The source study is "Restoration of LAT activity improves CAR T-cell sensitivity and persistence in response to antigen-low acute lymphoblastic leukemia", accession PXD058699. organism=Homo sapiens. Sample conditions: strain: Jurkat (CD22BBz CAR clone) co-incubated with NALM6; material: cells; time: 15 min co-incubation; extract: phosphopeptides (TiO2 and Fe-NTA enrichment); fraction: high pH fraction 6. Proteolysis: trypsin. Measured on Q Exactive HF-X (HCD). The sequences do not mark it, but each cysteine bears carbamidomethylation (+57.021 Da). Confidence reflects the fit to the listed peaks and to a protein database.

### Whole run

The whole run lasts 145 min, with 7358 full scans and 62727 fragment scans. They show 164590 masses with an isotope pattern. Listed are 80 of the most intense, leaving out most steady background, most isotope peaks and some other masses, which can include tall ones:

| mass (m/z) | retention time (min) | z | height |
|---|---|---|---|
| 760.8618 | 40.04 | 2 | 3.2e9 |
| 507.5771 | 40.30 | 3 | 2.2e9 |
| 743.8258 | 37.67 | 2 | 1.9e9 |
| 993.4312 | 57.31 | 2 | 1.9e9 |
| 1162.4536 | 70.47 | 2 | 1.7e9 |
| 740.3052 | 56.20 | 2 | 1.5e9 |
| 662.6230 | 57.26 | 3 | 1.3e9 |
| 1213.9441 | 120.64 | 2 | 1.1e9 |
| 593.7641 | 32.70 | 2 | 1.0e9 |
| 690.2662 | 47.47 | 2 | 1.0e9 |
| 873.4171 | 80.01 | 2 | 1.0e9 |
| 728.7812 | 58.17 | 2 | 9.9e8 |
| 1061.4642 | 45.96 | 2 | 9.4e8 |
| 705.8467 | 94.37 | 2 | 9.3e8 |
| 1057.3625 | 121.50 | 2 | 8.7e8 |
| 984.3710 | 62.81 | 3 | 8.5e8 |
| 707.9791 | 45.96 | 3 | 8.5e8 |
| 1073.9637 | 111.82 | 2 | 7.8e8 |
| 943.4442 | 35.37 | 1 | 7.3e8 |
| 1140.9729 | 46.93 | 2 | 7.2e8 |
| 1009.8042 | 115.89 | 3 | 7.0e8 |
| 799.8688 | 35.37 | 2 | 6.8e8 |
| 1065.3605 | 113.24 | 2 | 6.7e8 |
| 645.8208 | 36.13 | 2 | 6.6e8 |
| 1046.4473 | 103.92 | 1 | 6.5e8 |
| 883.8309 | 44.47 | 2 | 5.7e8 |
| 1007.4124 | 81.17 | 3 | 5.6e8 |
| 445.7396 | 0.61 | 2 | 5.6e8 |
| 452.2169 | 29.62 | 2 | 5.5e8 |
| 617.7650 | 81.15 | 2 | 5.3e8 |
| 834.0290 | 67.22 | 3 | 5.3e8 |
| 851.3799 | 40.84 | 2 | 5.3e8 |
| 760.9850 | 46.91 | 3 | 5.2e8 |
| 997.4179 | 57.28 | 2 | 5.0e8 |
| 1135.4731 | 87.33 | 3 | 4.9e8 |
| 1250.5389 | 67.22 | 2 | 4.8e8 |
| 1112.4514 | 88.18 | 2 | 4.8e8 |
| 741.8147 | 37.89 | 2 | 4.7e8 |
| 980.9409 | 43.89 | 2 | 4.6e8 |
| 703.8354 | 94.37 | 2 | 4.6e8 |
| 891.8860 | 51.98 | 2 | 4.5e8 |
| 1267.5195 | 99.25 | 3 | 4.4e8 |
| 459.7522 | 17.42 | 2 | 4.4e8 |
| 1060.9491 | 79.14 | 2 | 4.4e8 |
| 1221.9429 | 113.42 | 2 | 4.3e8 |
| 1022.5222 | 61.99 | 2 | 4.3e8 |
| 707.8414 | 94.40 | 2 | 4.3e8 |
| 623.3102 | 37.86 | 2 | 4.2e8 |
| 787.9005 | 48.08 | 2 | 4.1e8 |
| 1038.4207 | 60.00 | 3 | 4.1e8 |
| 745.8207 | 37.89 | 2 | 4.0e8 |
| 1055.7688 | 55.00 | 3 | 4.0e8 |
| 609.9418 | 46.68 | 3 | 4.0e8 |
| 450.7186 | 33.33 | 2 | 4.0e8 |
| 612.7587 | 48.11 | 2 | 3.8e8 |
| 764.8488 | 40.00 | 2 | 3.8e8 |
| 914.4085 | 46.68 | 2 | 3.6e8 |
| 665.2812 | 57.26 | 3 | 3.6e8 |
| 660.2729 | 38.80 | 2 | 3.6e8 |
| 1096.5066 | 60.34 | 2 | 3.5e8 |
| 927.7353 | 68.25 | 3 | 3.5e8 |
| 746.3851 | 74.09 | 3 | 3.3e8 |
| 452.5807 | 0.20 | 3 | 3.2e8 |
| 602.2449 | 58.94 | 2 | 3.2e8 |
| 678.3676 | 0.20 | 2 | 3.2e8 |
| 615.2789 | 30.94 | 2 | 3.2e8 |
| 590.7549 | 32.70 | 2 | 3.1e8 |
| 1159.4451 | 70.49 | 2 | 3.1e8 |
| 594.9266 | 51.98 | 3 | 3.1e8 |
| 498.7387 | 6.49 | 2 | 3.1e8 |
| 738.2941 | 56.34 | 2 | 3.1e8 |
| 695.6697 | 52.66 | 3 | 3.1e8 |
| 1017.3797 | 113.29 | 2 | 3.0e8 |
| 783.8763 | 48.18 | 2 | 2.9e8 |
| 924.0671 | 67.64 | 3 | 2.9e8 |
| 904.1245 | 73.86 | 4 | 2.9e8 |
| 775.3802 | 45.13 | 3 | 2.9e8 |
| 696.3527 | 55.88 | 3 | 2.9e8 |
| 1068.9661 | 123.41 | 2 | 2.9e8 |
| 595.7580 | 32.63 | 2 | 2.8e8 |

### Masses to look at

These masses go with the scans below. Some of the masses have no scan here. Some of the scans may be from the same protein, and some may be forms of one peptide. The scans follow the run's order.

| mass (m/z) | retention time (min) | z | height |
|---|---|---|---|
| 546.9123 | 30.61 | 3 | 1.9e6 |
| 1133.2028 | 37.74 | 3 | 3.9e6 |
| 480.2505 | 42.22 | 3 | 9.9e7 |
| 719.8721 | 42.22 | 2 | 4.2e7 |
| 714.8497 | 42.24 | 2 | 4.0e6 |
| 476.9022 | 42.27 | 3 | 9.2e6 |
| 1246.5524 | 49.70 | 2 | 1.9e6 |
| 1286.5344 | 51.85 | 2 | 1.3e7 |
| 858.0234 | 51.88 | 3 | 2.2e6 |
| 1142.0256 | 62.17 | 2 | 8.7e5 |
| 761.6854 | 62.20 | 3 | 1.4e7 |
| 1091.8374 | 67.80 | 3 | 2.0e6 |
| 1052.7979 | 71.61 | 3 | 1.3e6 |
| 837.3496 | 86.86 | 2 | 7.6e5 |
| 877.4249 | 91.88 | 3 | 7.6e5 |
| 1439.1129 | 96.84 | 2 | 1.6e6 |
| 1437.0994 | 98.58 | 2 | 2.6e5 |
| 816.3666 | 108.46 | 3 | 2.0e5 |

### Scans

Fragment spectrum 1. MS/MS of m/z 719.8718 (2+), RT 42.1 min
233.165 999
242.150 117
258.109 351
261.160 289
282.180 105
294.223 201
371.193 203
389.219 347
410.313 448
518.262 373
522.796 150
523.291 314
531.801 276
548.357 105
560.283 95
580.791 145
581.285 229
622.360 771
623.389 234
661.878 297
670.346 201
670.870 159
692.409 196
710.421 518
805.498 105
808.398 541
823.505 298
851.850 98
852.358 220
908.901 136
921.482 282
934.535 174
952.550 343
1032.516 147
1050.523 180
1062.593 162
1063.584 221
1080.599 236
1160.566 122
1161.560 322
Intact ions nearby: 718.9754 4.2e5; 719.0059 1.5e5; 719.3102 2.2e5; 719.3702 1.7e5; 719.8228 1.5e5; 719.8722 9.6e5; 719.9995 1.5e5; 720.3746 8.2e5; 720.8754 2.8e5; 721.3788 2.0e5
Best candidate: FIQELSGSS[Phospho]PK[Label:2H(4)]R[Label:13C(6)] (prob. 0.95)
Interpreted peaks: 233.165: a2, 242.150: IQ internal, 258.109: QE internal, 261.160: b2, 371.193: IQE internal, 389.219: b3, 410.313: y3, 518.262: b4, 560.283: y4-NH3, 580.791: y10-H2O 2+, 581.285: y10-NH3 2+, 623.389: y6-H3PO4, 710.421: y7-H3PO4, 808.398: y7, 823.505: y8-H3PO4, 921.482: y8, 952.550: y9-H3PO4, 1032.516: y9-H2O, 1050.523: y9, 1080.599: y10-H3PO4, 1160.566: y10-H2O, 1161.560: y10-NH3

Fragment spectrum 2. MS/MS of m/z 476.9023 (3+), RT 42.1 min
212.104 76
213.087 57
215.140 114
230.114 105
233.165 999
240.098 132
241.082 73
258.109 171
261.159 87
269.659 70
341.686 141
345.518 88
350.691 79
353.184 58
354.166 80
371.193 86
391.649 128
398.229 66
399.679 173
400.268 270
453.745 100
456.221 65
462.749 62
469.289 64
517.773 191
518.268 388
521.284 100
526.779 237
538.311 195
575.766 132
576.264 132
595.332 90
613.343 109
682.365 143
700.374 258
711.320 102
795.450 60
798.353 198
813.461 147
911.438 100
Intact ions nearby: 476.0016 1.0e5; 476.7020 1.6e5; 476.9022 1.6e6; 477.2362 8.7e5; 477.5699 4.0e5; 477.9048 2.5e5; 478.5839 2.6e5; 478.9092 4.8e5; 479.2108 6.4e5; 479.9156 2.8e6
Compared with scan 1, the neutral mass is about 10.04 Da lighter. Shared peaks include that scan's b2. Shifted by that mass: scan 1's y3 to 400.268, y7 to 798.353, y8 to 911.438.
Best candidate: FIQELSGSS[Phospho]PKR (prob. 0.95)
Interpreted peaks: 230.114: QE-CO internal, 233.165: a2, 240.098: QE-H2O internal, 258.109: QE internal, 261.159: b2, 350.691: y7-H3PO4 2+, 353.184: IQE-H2O internal, 371.193: IQE internal, 399.679: y7 2+, 400.268: y3, 456.221: y8 2+, 469.289: y4-H3PO4, 575.766: y10-H2O 2+, 576.264: y10-NH3 2+, 700.374: b6-H2O, 711.320: y6, 798.353: y7, 813.461: y8-H3PO4, 911.438: y8

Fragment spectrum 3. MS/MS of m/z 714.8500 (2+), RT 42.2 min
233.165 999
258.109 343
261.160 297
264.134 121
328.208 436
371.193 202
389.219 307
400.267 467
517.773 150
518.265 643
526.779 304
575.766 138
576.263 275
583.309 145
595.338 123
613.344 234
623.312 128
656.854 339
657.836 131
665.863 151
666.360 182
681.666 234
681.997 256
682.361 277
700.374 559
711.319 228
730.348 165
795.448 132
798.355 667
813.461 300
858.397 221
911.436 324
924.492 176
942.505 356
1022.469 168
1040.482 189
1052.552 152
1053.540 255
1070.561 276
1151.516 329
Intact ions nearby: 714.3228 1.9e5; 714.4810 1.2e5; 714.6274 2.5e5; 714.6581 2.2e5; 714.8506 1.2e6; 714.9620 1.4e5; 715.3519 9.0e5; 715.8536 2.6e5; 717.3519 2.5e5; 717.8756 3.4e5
Same neutral mass as scan 2, at another charge and at about the same time. The peaks in common include that scan's b2, y3, y6, y7 and y8.
Best candidate: FIQELSGSS[Phospho]PKR (prob. 0.95)
Interpreted peaks: 233.165: a2, 258.109: QE internal, 261.160: b2, 371.193: IQE internal, 389.219: b3, 400.267: y3, 518.265: b4, 575.766: y10-H2O 2+, 576.263: y10-NH3 2+, 665.863: parent-H3PO4 2+, 666.360: parent-H3PO4 2+ M+1, 700.374: b6-H2O, 711.319: y6, 798.355: y7, 813.461: y8-H3PO4, 911.436: y8, 942.505: y9-H3PO4, 1022.469: y9-H2O, 1040.482: y9, 1070.561: y10-H3PO4, 1151.516: y10-NH3

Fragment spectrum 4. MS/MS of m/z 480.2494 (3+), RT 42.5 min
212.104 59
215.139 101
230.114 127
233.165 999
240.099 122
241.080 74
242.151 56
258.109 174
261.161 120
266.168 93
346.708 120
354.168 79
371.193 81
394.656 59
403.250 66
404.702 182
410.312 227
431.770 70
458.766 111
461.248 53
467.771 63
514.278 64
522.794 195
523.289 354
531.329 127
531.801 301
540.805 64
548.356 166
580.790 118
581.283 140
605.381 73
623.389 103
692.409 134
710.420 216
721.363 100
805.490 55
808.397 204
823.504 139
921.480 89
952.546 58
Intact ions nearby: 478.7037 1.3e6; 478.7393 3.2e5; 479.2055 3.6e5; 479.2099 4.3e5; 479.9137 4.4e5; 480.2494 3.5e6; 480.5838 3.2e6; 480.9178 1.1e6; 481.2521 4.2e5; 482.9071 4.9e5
The same neutral mass as scan 1, in a different charge state and at about the same time. Shared peaks include scan 1's b2, y3, y7 and y8.
Best candidate: FIQELSGSS[Phospho]PK[Label:2H(4)]R[Label:13C(6)] (prob. 0.85); alternatively FIQELSGS[Phospho]SPK[Label:2H(4)]R[Label:13C(6)] (prob. 0.15)
Too few site-determining ions to place the modification firmly.
Interpreted peaks for the leading candidate: 230.114: QE-CO internal, 233.165: a2, 240.099: QE-H2O internal, 242.151: IQ internal, 258.109: QE internal, 261.161: b2, 371.193: IQE internal, 404.702: y7 2+, 410.312: y3, 461.248: y8 2+, 540.805: y10-H3PO4 2+, 580.790: y10-H2O 2+, 581.283: y10-NH3 2+, 623.389: y6-H3PO4, 710.420: y7-H3PO4, 721.363: y6, 808.397: y7, 823.504: y8-H3PO4, 921.480: y8, 952.546: y9-H3PO4

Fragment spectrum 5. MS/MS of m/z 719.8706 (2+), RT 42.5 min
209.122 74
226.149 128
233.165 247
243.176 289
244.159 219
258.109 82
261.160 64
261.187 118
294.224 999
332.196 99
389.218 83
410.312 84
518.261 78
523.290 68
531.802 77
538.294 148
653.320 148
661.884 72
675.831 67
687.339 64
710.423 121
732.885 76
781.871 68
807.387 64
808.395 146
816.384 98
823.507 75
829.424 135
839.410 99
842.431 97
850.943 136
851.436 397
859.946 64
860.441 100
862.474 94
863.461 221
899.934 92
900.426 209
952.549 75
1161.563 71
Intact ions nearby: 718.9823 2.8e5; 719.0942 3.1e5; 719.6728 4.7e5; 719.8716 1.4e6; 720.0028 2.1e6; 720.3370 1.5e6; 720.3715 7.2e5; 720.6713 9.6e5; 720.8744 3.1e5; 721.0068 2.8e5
Same neutral mass as scan 4, at another charge and at about the same time. Shared peaks include that scan's b2, y3 and y7.
Best candidate: FIQELSGSS[Phospho]PK[Label:2H(4)]R[Label:13C(6)] (prob. 0.65); alternatively FIQELSGS[Phospho]SPK[Label:2H(4)]R[Label:13C(6)] (prob. 0.15)
Too few site-determining ions to place the modification firmly.
Interpreted peaks for the leading candidate: 233.165: a2, 261.160: b2, 389.218: b3, 410.312: y3, 518.261: b4, 710.423: y7-H3PO4, 808.395: y7, 823.507: y8-H3PO4, 952.549: y9-H3PO4, 1161.563: y10-NH3

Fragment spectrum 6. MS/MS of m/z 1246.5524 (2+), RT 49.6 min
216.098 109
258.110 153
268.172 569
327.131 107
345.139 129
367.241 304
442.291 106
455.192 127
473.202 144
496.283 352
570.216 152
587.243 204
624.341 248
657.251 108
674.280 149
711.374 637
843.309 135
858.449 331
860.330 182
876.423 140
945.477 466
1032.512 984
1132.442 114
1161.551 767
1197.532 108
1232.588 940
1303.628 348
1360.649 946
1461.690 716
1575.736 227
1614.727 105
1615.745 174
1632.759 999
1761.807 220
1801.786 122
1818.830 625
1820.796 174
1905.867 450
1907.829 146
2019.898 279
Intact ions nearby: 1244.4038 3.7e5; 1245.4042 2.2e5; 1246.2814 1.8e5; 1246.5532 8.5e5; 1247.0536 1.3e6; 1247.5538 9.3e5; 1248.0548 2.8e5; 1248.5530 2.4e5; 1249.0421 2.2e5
Best candidate: AADSQNSGEGNTGAAESSFSQEVSR[Label:13C(6)] (prob. 0.99)
Interpreted peaks: 216.098: SQ internal, 258.110: b3, 268.172: y2, 327.131: b4-H2O, 345.139: b4, 367.241: y3, 455.192: b5-H2O, 473.202: b5, 496.283: y4, 570.216: b6-NH3, 587.243: b6, 624.341: y5, 657.251: b7-NH3, 674.280: b7, 711.374: y6, 843.309: b9-NH3, 858.449: y7, 860.330: b9, 945.477: y8, 1032.512: y9, 1132.442: b12, 1161.551: y10, 1232.588: y11, 1303.628: y12, 1360.649: y13, 1461.690: y14, 1575.736: y15, 1615.745: y16-NH3, 1632.759: y16, 1761.807: y17, 1801.786: y18-NH3, 1818.830: y18, 1905.867: y19, 2019.898: y20

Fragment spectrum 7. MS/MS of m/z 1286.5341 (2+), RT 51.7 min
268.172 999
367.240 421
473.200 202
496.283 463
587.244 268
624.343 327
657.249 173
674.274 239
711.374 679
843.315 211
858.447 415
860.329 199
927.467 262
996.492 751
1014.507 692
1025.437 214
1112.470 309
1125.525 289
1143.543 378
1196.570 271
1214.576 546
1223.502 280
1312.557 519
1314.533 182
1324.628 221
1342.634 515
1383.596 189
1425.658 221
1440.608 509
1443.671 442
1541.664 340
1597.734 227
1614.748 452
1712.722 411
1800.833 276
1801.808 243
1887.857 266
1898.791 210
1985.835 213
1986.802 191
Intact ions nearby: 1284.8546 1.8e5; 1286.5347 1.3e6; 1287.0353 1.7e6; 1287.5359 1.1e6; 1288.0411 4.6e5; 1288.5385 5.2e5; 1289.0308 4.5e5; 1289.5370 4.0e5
Relative to scan 6, this peptide measures about 79.96 Da heavier. Shared peaks include scan 6's b7, b9, y2, y3, y4, y5, y6 and y7. Moved by the same mass: scan 6's y8 to 1025.437, y9 to 1112.470, y11 to 1312.557, y12 to 1383.596, y13 to 1440.608.
Best candidate: AADSQNSGEGNTGAAESS[Phospho]FSQEVSR[Label:13C(6)] (prob. 0.98)
Interpreted peaks: 268.172: y2, 367.240: y3, 473.200: b5, 496.283: y4, 587.244: b6, 624.343: y5, 657.249: b7-NH3, 674.274: b7, 711.374: y6, 843.315: b9-NH3, 858.447: y7, 860.329: b9, 927.467: y8-H3PO4, 1014.507: y9-H3PO4, 1025.437: y8, 1112.470: y9, 1143.543: y10-H3PO4, 1214.576: y11-H3PO4, 1223.502: y10-H2O, 1312.557: y11, 1314.533: b15-NH3, 1342.634: y13-H3PO4, 1383.596: y12, 1440.608: y13, 1443.671: y14-H3PO4, 1541.664: y14, 1614.748: y16-H3PO4, 1712.722: y16, 1800.833: y18-H3PO4, 1887.857: y19-H3PO4, 1898.791: y18, 1985.835: y19

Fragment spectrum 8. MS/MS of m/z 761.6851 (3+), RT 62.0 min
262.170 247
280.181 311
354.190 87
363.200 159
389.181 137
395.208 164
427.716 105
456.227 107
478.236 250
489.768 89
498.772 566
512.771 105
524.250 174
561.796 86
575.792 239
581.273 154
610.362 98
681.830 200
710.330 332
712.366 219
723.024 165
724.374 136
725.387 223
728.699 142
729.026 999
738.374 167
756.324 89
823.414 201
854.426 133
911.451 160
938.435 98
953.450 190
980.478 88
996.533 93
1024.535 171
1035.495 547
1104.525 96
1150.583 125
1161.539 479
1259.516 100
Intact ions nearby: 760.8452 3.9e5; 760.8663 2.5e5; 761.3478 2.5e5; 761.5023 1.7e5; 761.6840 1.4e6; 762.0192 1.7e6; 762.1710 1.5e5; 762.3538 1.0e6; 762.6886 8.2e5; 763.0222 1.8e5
Best candidate: R[Label:13C(6)]AEDK[Label:2H(4)]DEGIGS[Phospho]PDIWEDEK[Label:2H(4)] (prob. 0.99)
Interpreted peaks: 262.170: y2-H2O, 280.181: y2, 354.190: b6-H2O 2+, 395.208: y3, 427.716: b7 2+, 456.227: b8 2+, 478.236: b4, 512.771: b9 2+, 524.250: y4, 575.792: b11-H3PO4 2+, 581.273: y10-H3PO4 2+, 610.362: b5, 681.830: b13-H3PO4 2+, 710.330: y5, 725.387: b6, 729.026: parent-H3PO4 3+, 738.374: b14-H3PO4 2+, 756.324: PDIWED internal, 823.414: y6, 854.426: b7, 911.451: b8, 938.435: y7, 953.450: b17-H3PO4 2+, 996.533: a9, 1024.535: b9, 1035.495: y8, 1104.525: y9-H3PO4, 1150.583: b11-H3PO4, 1161.539: y10-H3PO4, 1259.516: y10

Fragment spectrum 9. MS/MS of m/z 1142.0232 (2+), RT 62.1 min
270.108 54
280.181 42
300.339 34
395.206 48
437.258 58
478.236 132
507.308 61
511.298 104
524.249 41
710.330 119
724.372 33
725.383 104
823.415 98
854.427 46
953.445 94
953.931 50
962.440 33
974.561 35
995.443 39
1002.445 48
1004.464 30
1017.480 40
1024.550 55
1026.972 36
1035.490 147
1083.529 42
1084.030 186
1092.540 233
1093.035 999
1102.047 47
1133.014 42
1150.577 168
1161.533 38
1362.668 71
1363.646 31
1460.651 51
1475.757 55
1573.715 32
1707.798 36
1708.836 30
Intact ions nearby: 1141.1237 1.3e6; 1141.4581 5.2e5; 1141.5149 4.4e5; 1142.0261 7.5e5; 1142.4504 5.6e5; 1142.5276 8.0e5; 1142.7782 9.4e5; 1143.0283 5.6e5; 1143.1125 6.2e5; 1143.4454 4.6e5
The same neutral mass as scan 8, in a different charge state and at about the same time. Recurring here: scan 8's b6, b7, y2, y3, y4, y5, y6 and y8.
Best candidate: R[Label:13C(6)]AEDK[Label:2H(4)]DEGIGS[Phospho]PDIWEDEK[Label:2H(4)] (prob. 0.99)
Interpreted peaks: 280.181: y2, 395.206: y3, 478.236: b4, 524.249: y4, 710.330: y5, 725.383: b6, 823.415: y6, 854.427: b7, 953.445: b17-H3PO4 2+, 1002.445: b17 2+, 1017.480: y8-H2O, 1035.490: y8, 1093.035: parent-H3PO4 2+, 1133.014: parent-H2O 2+, 1150.577: b11-H3PO4, 1161.533: y10-H3PO4, 1362.668: b13-H3PO4, 1475.757: b14-H3PO4, 1573.715: b14

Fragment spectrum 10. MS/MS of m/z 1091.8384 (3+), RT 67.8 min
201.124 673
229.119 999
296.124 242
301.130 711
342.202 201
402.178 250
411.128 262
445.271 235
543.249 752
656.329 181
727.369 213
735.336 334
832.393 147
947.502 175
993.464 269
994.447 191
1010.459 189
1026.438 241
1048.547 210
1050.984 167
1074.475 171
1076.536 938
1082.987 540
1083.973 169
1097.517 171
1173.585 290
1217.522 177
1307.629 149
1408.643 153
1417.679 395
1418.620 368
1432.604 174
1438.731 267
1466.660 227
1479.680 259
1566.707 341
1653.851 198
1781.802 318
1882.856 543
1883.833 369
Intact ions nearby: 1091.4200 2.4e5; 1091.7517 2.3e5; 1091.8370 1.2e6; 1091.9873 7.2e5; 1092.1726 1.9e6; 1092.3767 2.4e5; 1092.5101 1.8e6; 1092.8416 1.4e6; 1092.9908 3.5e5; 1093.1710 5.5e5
Best candidate: DLLPSGSR[Label:13C(6)]DEPPPASQSTSQDCSQALK[Label:2H(4)]QS[Phospho]P (prob. 0.90)
Interpreted peaks: 201.124: a2, 229.119: b2, 342.202: b3, 411.128: y3, 445.271: y4-H3PO4, 543.249: y4, 656.329: y5, 727.369: y6, 947.502: b9, 1076.536: b10, 1173.585: b11, 1217.522: y10, 1417.679: y27-H3PO4 2+, 1432.604: y12, 1438.731: b14, 1466.660: y27 2+

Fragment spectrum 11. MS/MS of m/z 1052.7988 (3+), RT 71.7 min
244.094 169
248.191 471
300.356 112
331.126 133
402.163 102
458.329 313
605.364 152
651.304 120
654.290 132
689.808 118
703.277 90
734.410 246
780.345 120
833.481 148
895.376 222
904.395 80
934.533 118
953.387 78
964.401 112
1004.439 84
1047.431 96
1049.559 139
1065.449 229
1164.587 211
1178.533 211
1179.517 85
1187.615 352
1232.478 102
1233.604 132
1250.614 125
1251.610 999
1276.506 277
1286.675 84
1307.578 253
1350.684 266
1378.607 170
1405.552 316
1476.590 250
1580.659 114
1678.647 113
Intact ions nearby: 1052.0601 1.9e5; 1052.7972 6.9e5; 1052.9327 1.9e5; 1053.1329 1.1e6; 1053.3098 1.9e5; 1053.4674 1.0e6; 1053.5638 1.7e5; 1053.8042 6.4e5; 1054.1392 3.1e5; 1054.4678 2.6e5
Best candidate: TR[Label:13C(6)]EEEEDS[Phospho]TIEASDQVSDDTVEM[Oxidation]PLPK[Label:2H(4)] (prob. 0.90); alternatively TR[Label:13C(6)]EEEEDST[Phospho]IEASDQVSDDTVEM[Oxidation]PLPK[Label:2H(4)] (prob. 0.10)
Too few site-determining ions to place the modification firmly.
Interpreted peaks for the leading candidate: 244.094: DQ internal, 248.191: y2, 331.126: SDQ internal, 402.163: ASDQ internal, 458.329: y4, 605.364: y5, 651.304: b5, 654.290: b11-H3PO4 2+, 689.808: b12-H3PO4 2+, 703.277: b11 2+, 734.410: y6, 780.345: b6, 833.481: y7, 895.376: b7, 904.395: b16-H3PO4 2+, 934.533: y8, 953.387: b16 2+, 964.401: b8-H3PO4, 1049.559: y9, 1065.449: b9-H3PO4, 1164.587: y10, 1178.533: b10-H3PO4, 1187.615: y11-CH4SO, 1233.604: y11-H2O, 1251.610: y11, 1276.506: b10, 1286.675: y12-CH4SO, 1307.578: b11-H3PO4, 1350.684: y12, 1378.607: b12-H3PO4, 1405.552: b11, 1476.590: b12, 1580.659: b14-H3PO4, 1678.647: b14

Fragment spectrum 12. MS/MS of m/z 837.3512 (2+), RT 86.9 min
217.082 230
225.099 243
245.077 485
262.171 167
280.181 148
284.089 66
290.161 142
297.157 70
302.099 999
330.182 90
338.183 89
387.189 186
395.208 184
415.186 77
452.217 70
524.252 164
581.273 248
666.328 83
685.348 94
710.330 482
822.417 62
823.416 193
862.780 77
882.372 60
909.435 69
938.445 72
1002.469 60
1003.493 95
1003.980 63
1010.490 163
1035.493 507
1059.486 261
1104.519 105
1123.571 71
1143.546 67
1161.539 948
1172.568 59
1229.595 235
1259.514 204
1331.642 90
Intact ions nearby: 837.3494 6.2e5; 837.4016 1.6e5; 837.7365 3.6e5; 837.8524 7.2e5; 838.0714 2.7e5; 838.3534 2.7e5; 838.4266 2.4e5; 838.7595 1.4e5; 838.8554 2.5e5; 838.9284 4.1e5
Compared with scan 9, the neutral mass is about 609.34 Da lighter. Recurring here: scan 9's y2, y3, y4, y5, y6 and y8. Shifted by that mass: that scan's b7 to 245.077 (b2 here).
Best candidate: DEGIGS[Phospho]PDIWEDEK[Label:2H(4)] (prob. 0.99)
Interpreted peaks: 217.082: a2, 245.077: b2, 262.171: y2-H2O, 280.181: y2, 284.089: b3-H2O, 302.099: b3, 387.189: a4, 395.208: y3, 415.186: b4, 524.252: y4, 581.273: y10-H3PO4 2+, 666.328: y12-H3PO4 2+, 710.330: y5, 823.416: y6, 938.445: y7, 1035.493: y8, 1104.519: y9-H3PO4, 1161.539: y10-H3PO4, 1259.514: y10, 1331.642: y12-H3PO4

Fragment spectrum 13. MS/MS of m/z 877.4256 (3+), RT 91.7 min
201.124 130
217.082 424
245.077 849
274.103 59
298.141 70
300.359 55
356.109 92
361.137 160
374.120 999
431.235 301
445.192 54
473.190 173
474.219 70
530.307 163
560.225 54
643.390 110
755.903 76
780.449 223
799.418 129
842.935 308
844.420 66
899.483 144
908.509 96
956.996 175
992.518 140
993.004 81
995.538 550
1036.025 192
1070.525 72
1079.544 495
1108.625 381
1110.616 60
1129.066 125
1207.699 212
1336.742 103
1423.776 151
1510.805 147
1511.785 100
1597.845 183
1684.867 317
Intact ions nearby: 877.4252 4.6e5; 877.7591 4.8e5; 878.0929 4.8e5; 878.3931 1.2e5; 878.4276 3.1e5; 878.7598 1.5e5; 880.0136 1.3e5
Best candidate: DEEVSSADISSSSEVISQHLVSYR[Label:13C(6)] (prob. 0.99)
Interpreted peaks: 201.124: IS internal, 217.082: a2, 245.077: b2, 274.103: SAD internal, 356.109: b3-H2O, 361.137: SSAD internal, 374.120: b3, 431.235: y3, 445.192: a4, 473.190: b4, 530.307: y4, 560.225: b5, 643.390: y5, 755.903: y13 2+, 780.449: y6, 799.418: y14 2+, 842.935: y15 2+, 899.483: y16 2+, 908.509: y7, 956.996: y17 2+, 992.518: y18 2+, 995.538: y8, 1036.025: y19 2+, 1070.525: y20-H2O 2+, 1079.544: y20 2+, 1108.625: y9, 1129.066: y21 2+, 1207.699: y10, 1336.742: y11, 1423.776: y12, 1510.805: y13, 1597.845: y14, 1684.867: y15

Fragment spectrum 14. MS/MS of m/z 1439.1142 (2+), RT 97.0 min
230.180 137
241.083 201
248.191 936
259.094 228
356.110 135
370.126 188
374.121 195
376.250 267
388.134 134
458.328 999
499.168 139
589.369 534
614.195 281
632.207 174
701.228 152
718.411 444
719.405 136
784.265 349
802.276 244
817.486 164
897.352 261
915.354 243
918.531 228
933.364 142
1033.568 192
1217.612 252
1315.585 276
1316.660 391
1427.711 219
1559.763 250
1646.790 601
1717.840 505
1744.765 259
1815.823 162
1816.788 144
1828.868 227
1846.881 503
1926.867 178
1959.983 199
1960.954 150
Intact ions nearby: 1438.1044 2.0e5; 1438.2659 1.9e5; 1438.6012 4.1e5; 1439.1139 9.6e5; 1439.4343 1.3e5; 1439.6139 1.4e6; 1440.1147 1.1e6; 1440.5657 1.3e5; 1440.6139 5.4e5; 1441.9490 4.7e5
Best candidate: EEEEDSTIEASDQVS[Phospho]DDTVEMPLPK[Label:2H(4)] (prob. 0.99)
Interpreted peaks: 230.180: y2-H2O, 241.083: b2-H2O, 248.191: y2, 259.094: b2, 356.110: EED-H2O internal, 370.126: b3-H2O, 374.121: EED internal, 388.134: b3, 458.328: y4, 499.168: b4-H2O, 589.369: y5, 614.195: b5-H2O, 632.207: b5, 701.228: b6-H2O, 718.411: y6, 802.276: b7-H2O, 817.486: y7, 915.354: b8-H2O, 918.531: y8, 933.364: b8, 1033.568: y9, 1217.612: y11-H3PO4, 1315.585: y11, 1316.660: y12-H3PO4, 1559.763: y14-H3PO4, 1646.790: y15-H3PO4, 1717.840: y16-H3PO4, 1744.765: y15, 1815.823: y16, 1846.881: y17-H3PO4

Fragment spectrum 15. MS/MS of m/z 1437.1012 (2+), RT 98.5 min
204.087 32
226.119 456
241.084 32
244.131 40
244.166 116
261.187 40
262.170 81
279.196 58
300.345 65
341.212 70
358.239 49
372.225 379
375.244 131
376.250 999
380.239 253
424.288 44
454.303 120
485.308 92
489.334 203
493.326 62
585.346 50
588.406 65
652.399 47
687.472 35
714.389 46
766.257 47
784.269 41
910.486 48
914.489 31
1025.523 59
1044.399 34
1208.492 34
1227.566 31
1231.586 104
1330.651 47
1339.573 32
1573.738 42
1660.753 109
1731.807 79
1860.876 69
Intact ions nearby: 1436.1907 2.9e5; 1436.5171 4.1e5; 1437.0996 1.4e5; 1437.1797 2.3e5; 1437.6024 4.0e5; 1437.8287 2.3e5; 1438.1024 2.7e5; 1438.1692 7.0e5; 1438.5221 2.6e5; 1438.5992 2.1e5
Relative to scan 14, this peptide measures about 4.03 Da lighter. Moved by the same mass: scan 14's y2 to 244.166, y4 to 454.303, y5 to 585.346, y6 to 714.389, y8 to 914.489.
Best candidate: EEEEDS[Phospho]TIEASDQVSDDTVEMPLPK (prob. 0.65); alternatively EEEEDST[Phospho]IEASDQVSDDTVEMPLPK (prob. 0.20)
Too few site-determining ions to place the modification firmly.
Interpreted peaks for the leading candidate: 241.084: b2-H2O, 244.166: y2, 454.303: y4, 585.346: y5, 714.389: y6, 914.489: y8, 1044.399: b9-H3PO4, 1231.586: y11, 1330.651: y12, 1573.738: y14, 1660.753: y15, 1731.807: y16, 1860.876: y17

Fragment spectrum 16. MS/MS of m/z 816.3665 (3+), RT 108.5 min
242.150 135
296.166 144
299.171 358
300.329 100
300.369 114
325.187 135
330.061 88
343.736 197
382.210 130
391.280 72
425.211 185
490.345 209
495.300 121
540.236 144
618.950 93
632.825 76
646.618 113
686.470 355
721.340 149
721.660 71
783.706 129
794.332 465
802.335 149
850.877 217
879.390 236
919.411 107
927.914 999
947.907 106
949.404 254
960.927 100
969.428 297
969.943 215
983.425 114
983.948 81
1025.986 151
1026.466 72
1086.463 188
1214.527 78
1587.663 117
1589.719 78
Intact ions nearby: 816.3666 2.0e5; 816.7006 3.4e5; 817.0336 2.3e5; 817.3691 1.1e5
Best candidate: GLQLT[Phospho]PGIGGMQQHFFDDEDR[Label:13C(6)] (prob. 0.99)
Interpreted peaks: 242.150: LQ internal, 296.166: y2, 299.171: b3, 325.187: PGIG internal, 382.210: PGIGG internal, 425.211: y3, 495.300: b5-H3PO4, 540.236: y4, 783.706: parent-H3PO4 3+, 794.332: y13 2+, 802.335: y6, 850.877: y14 2+, 879.390: y15 2+, 919.411: y16-NH3 2+, 927.914: y16 2+, 949.404: y7, 969.428: y17-H3PO4 2+, 1025.986: y18-H3PO4 2+, 1086.463: y8, 1214.527: y9, 1587.663: y13

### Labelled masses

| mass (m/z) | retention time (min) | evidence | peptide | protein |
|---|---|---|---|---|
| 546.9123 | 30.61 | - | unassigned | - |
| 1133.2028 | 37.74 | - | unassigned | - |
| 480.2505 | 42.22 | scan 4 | FIQELSGSS[Phospho]PK[Label:2H(4)]R[Label:13C(6)] (site uncertain) | TFAP4 |
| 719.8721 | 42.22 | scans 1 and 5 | FIQELSGSS[Phospho]PK[Label:2H(4)]R[Label:13C(6)] | TFAP4 |
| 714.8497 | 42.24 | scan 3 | FIQELSGSS[Phospho]PKR | TFAP4 |
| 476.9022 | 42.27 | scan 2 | FIQELSGSS[Phospho]PKR | TFAP4 |
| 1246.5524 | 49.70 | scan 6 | AADSQNSGEGNTGAAESSFSQEVSR[Label:13C(6)] | TPR |
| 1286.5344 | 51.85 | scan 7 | AADSQNSGEGNTGAAESS[Phospho]FSQEVSR[Label:13C(6)] | TPR |
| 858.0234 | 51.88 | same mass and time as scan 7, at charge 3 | AADSQNSGEGNTGAAESS[Phospho]FSQEVSR[Label:13C(6)] | TPR |
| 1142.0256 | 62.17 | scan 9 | R[Label:13C(6)]AEDK[Label:2H(4)]DEGIGS[Phospho]PDIWEDEK[Label:2H(4)] | TFAP4 |
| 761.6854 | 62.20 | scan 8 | R[Label:13C(6)]AEDK[Label:2H(4)]DEGIGS[Phospho]PDIWEDEK[Label:2H(4)] | TFAP4 |
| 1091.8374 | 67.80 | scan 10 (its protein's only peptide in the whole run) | DLLPSGSR[Label:13C(6)]DEPPPASQSTSQDCSQALK[Label:2H(4)]QS[Phospho]P | MIA3 (rests on one peptide) |
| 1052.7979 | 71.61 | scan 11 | TR[Label:13C(6)]EEEEDS[Phospho]TIEASDQVSDDTVEM[Oxidation]PLPK[Label:2H(4)] (site uncertain) | TPR |
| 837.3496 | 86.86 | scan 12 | DEGIGS[Phospho]PDIWEDEK[Label:2H(4)] | TFAP4 |
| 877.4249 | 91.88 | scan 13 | DEEVSSADISSSSEVISQHLVSYR[Label:13C(6)] | TPR |
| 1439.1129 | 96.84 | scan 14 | EEEEDSTIEASDQVS[Phospho]DDTVEMPLPK[Label:2H(4)] | TPR |
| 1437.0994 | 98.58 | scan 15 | EEEEDS[Phospho]TIEASDQVSDDTVEMPLPK (site uncertain) | TPR |
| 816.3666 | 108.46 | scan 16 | GLQLT[Phospho]PGIGGMQQHFFDDEDR[Label:13C(6)] | TPR |

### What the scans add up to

- Scans 1, 2, 3, 4, 8, 9 and 12: 3 peptides of Transcription factor AP-4 (TFAP4, Q01664). These scans cover residues 116-127 and 129-147 of its 338 residues. Scan 5 may belong here too.
- Scans 6, 7, 11, 13, 14, 15 and 16: 5 peptides of Nucleoprotein TPR (TPR, P12270). These scans cover residues 518-541, 1831-1857, 2031-2055 and 2112-2132 of its 2363 residues.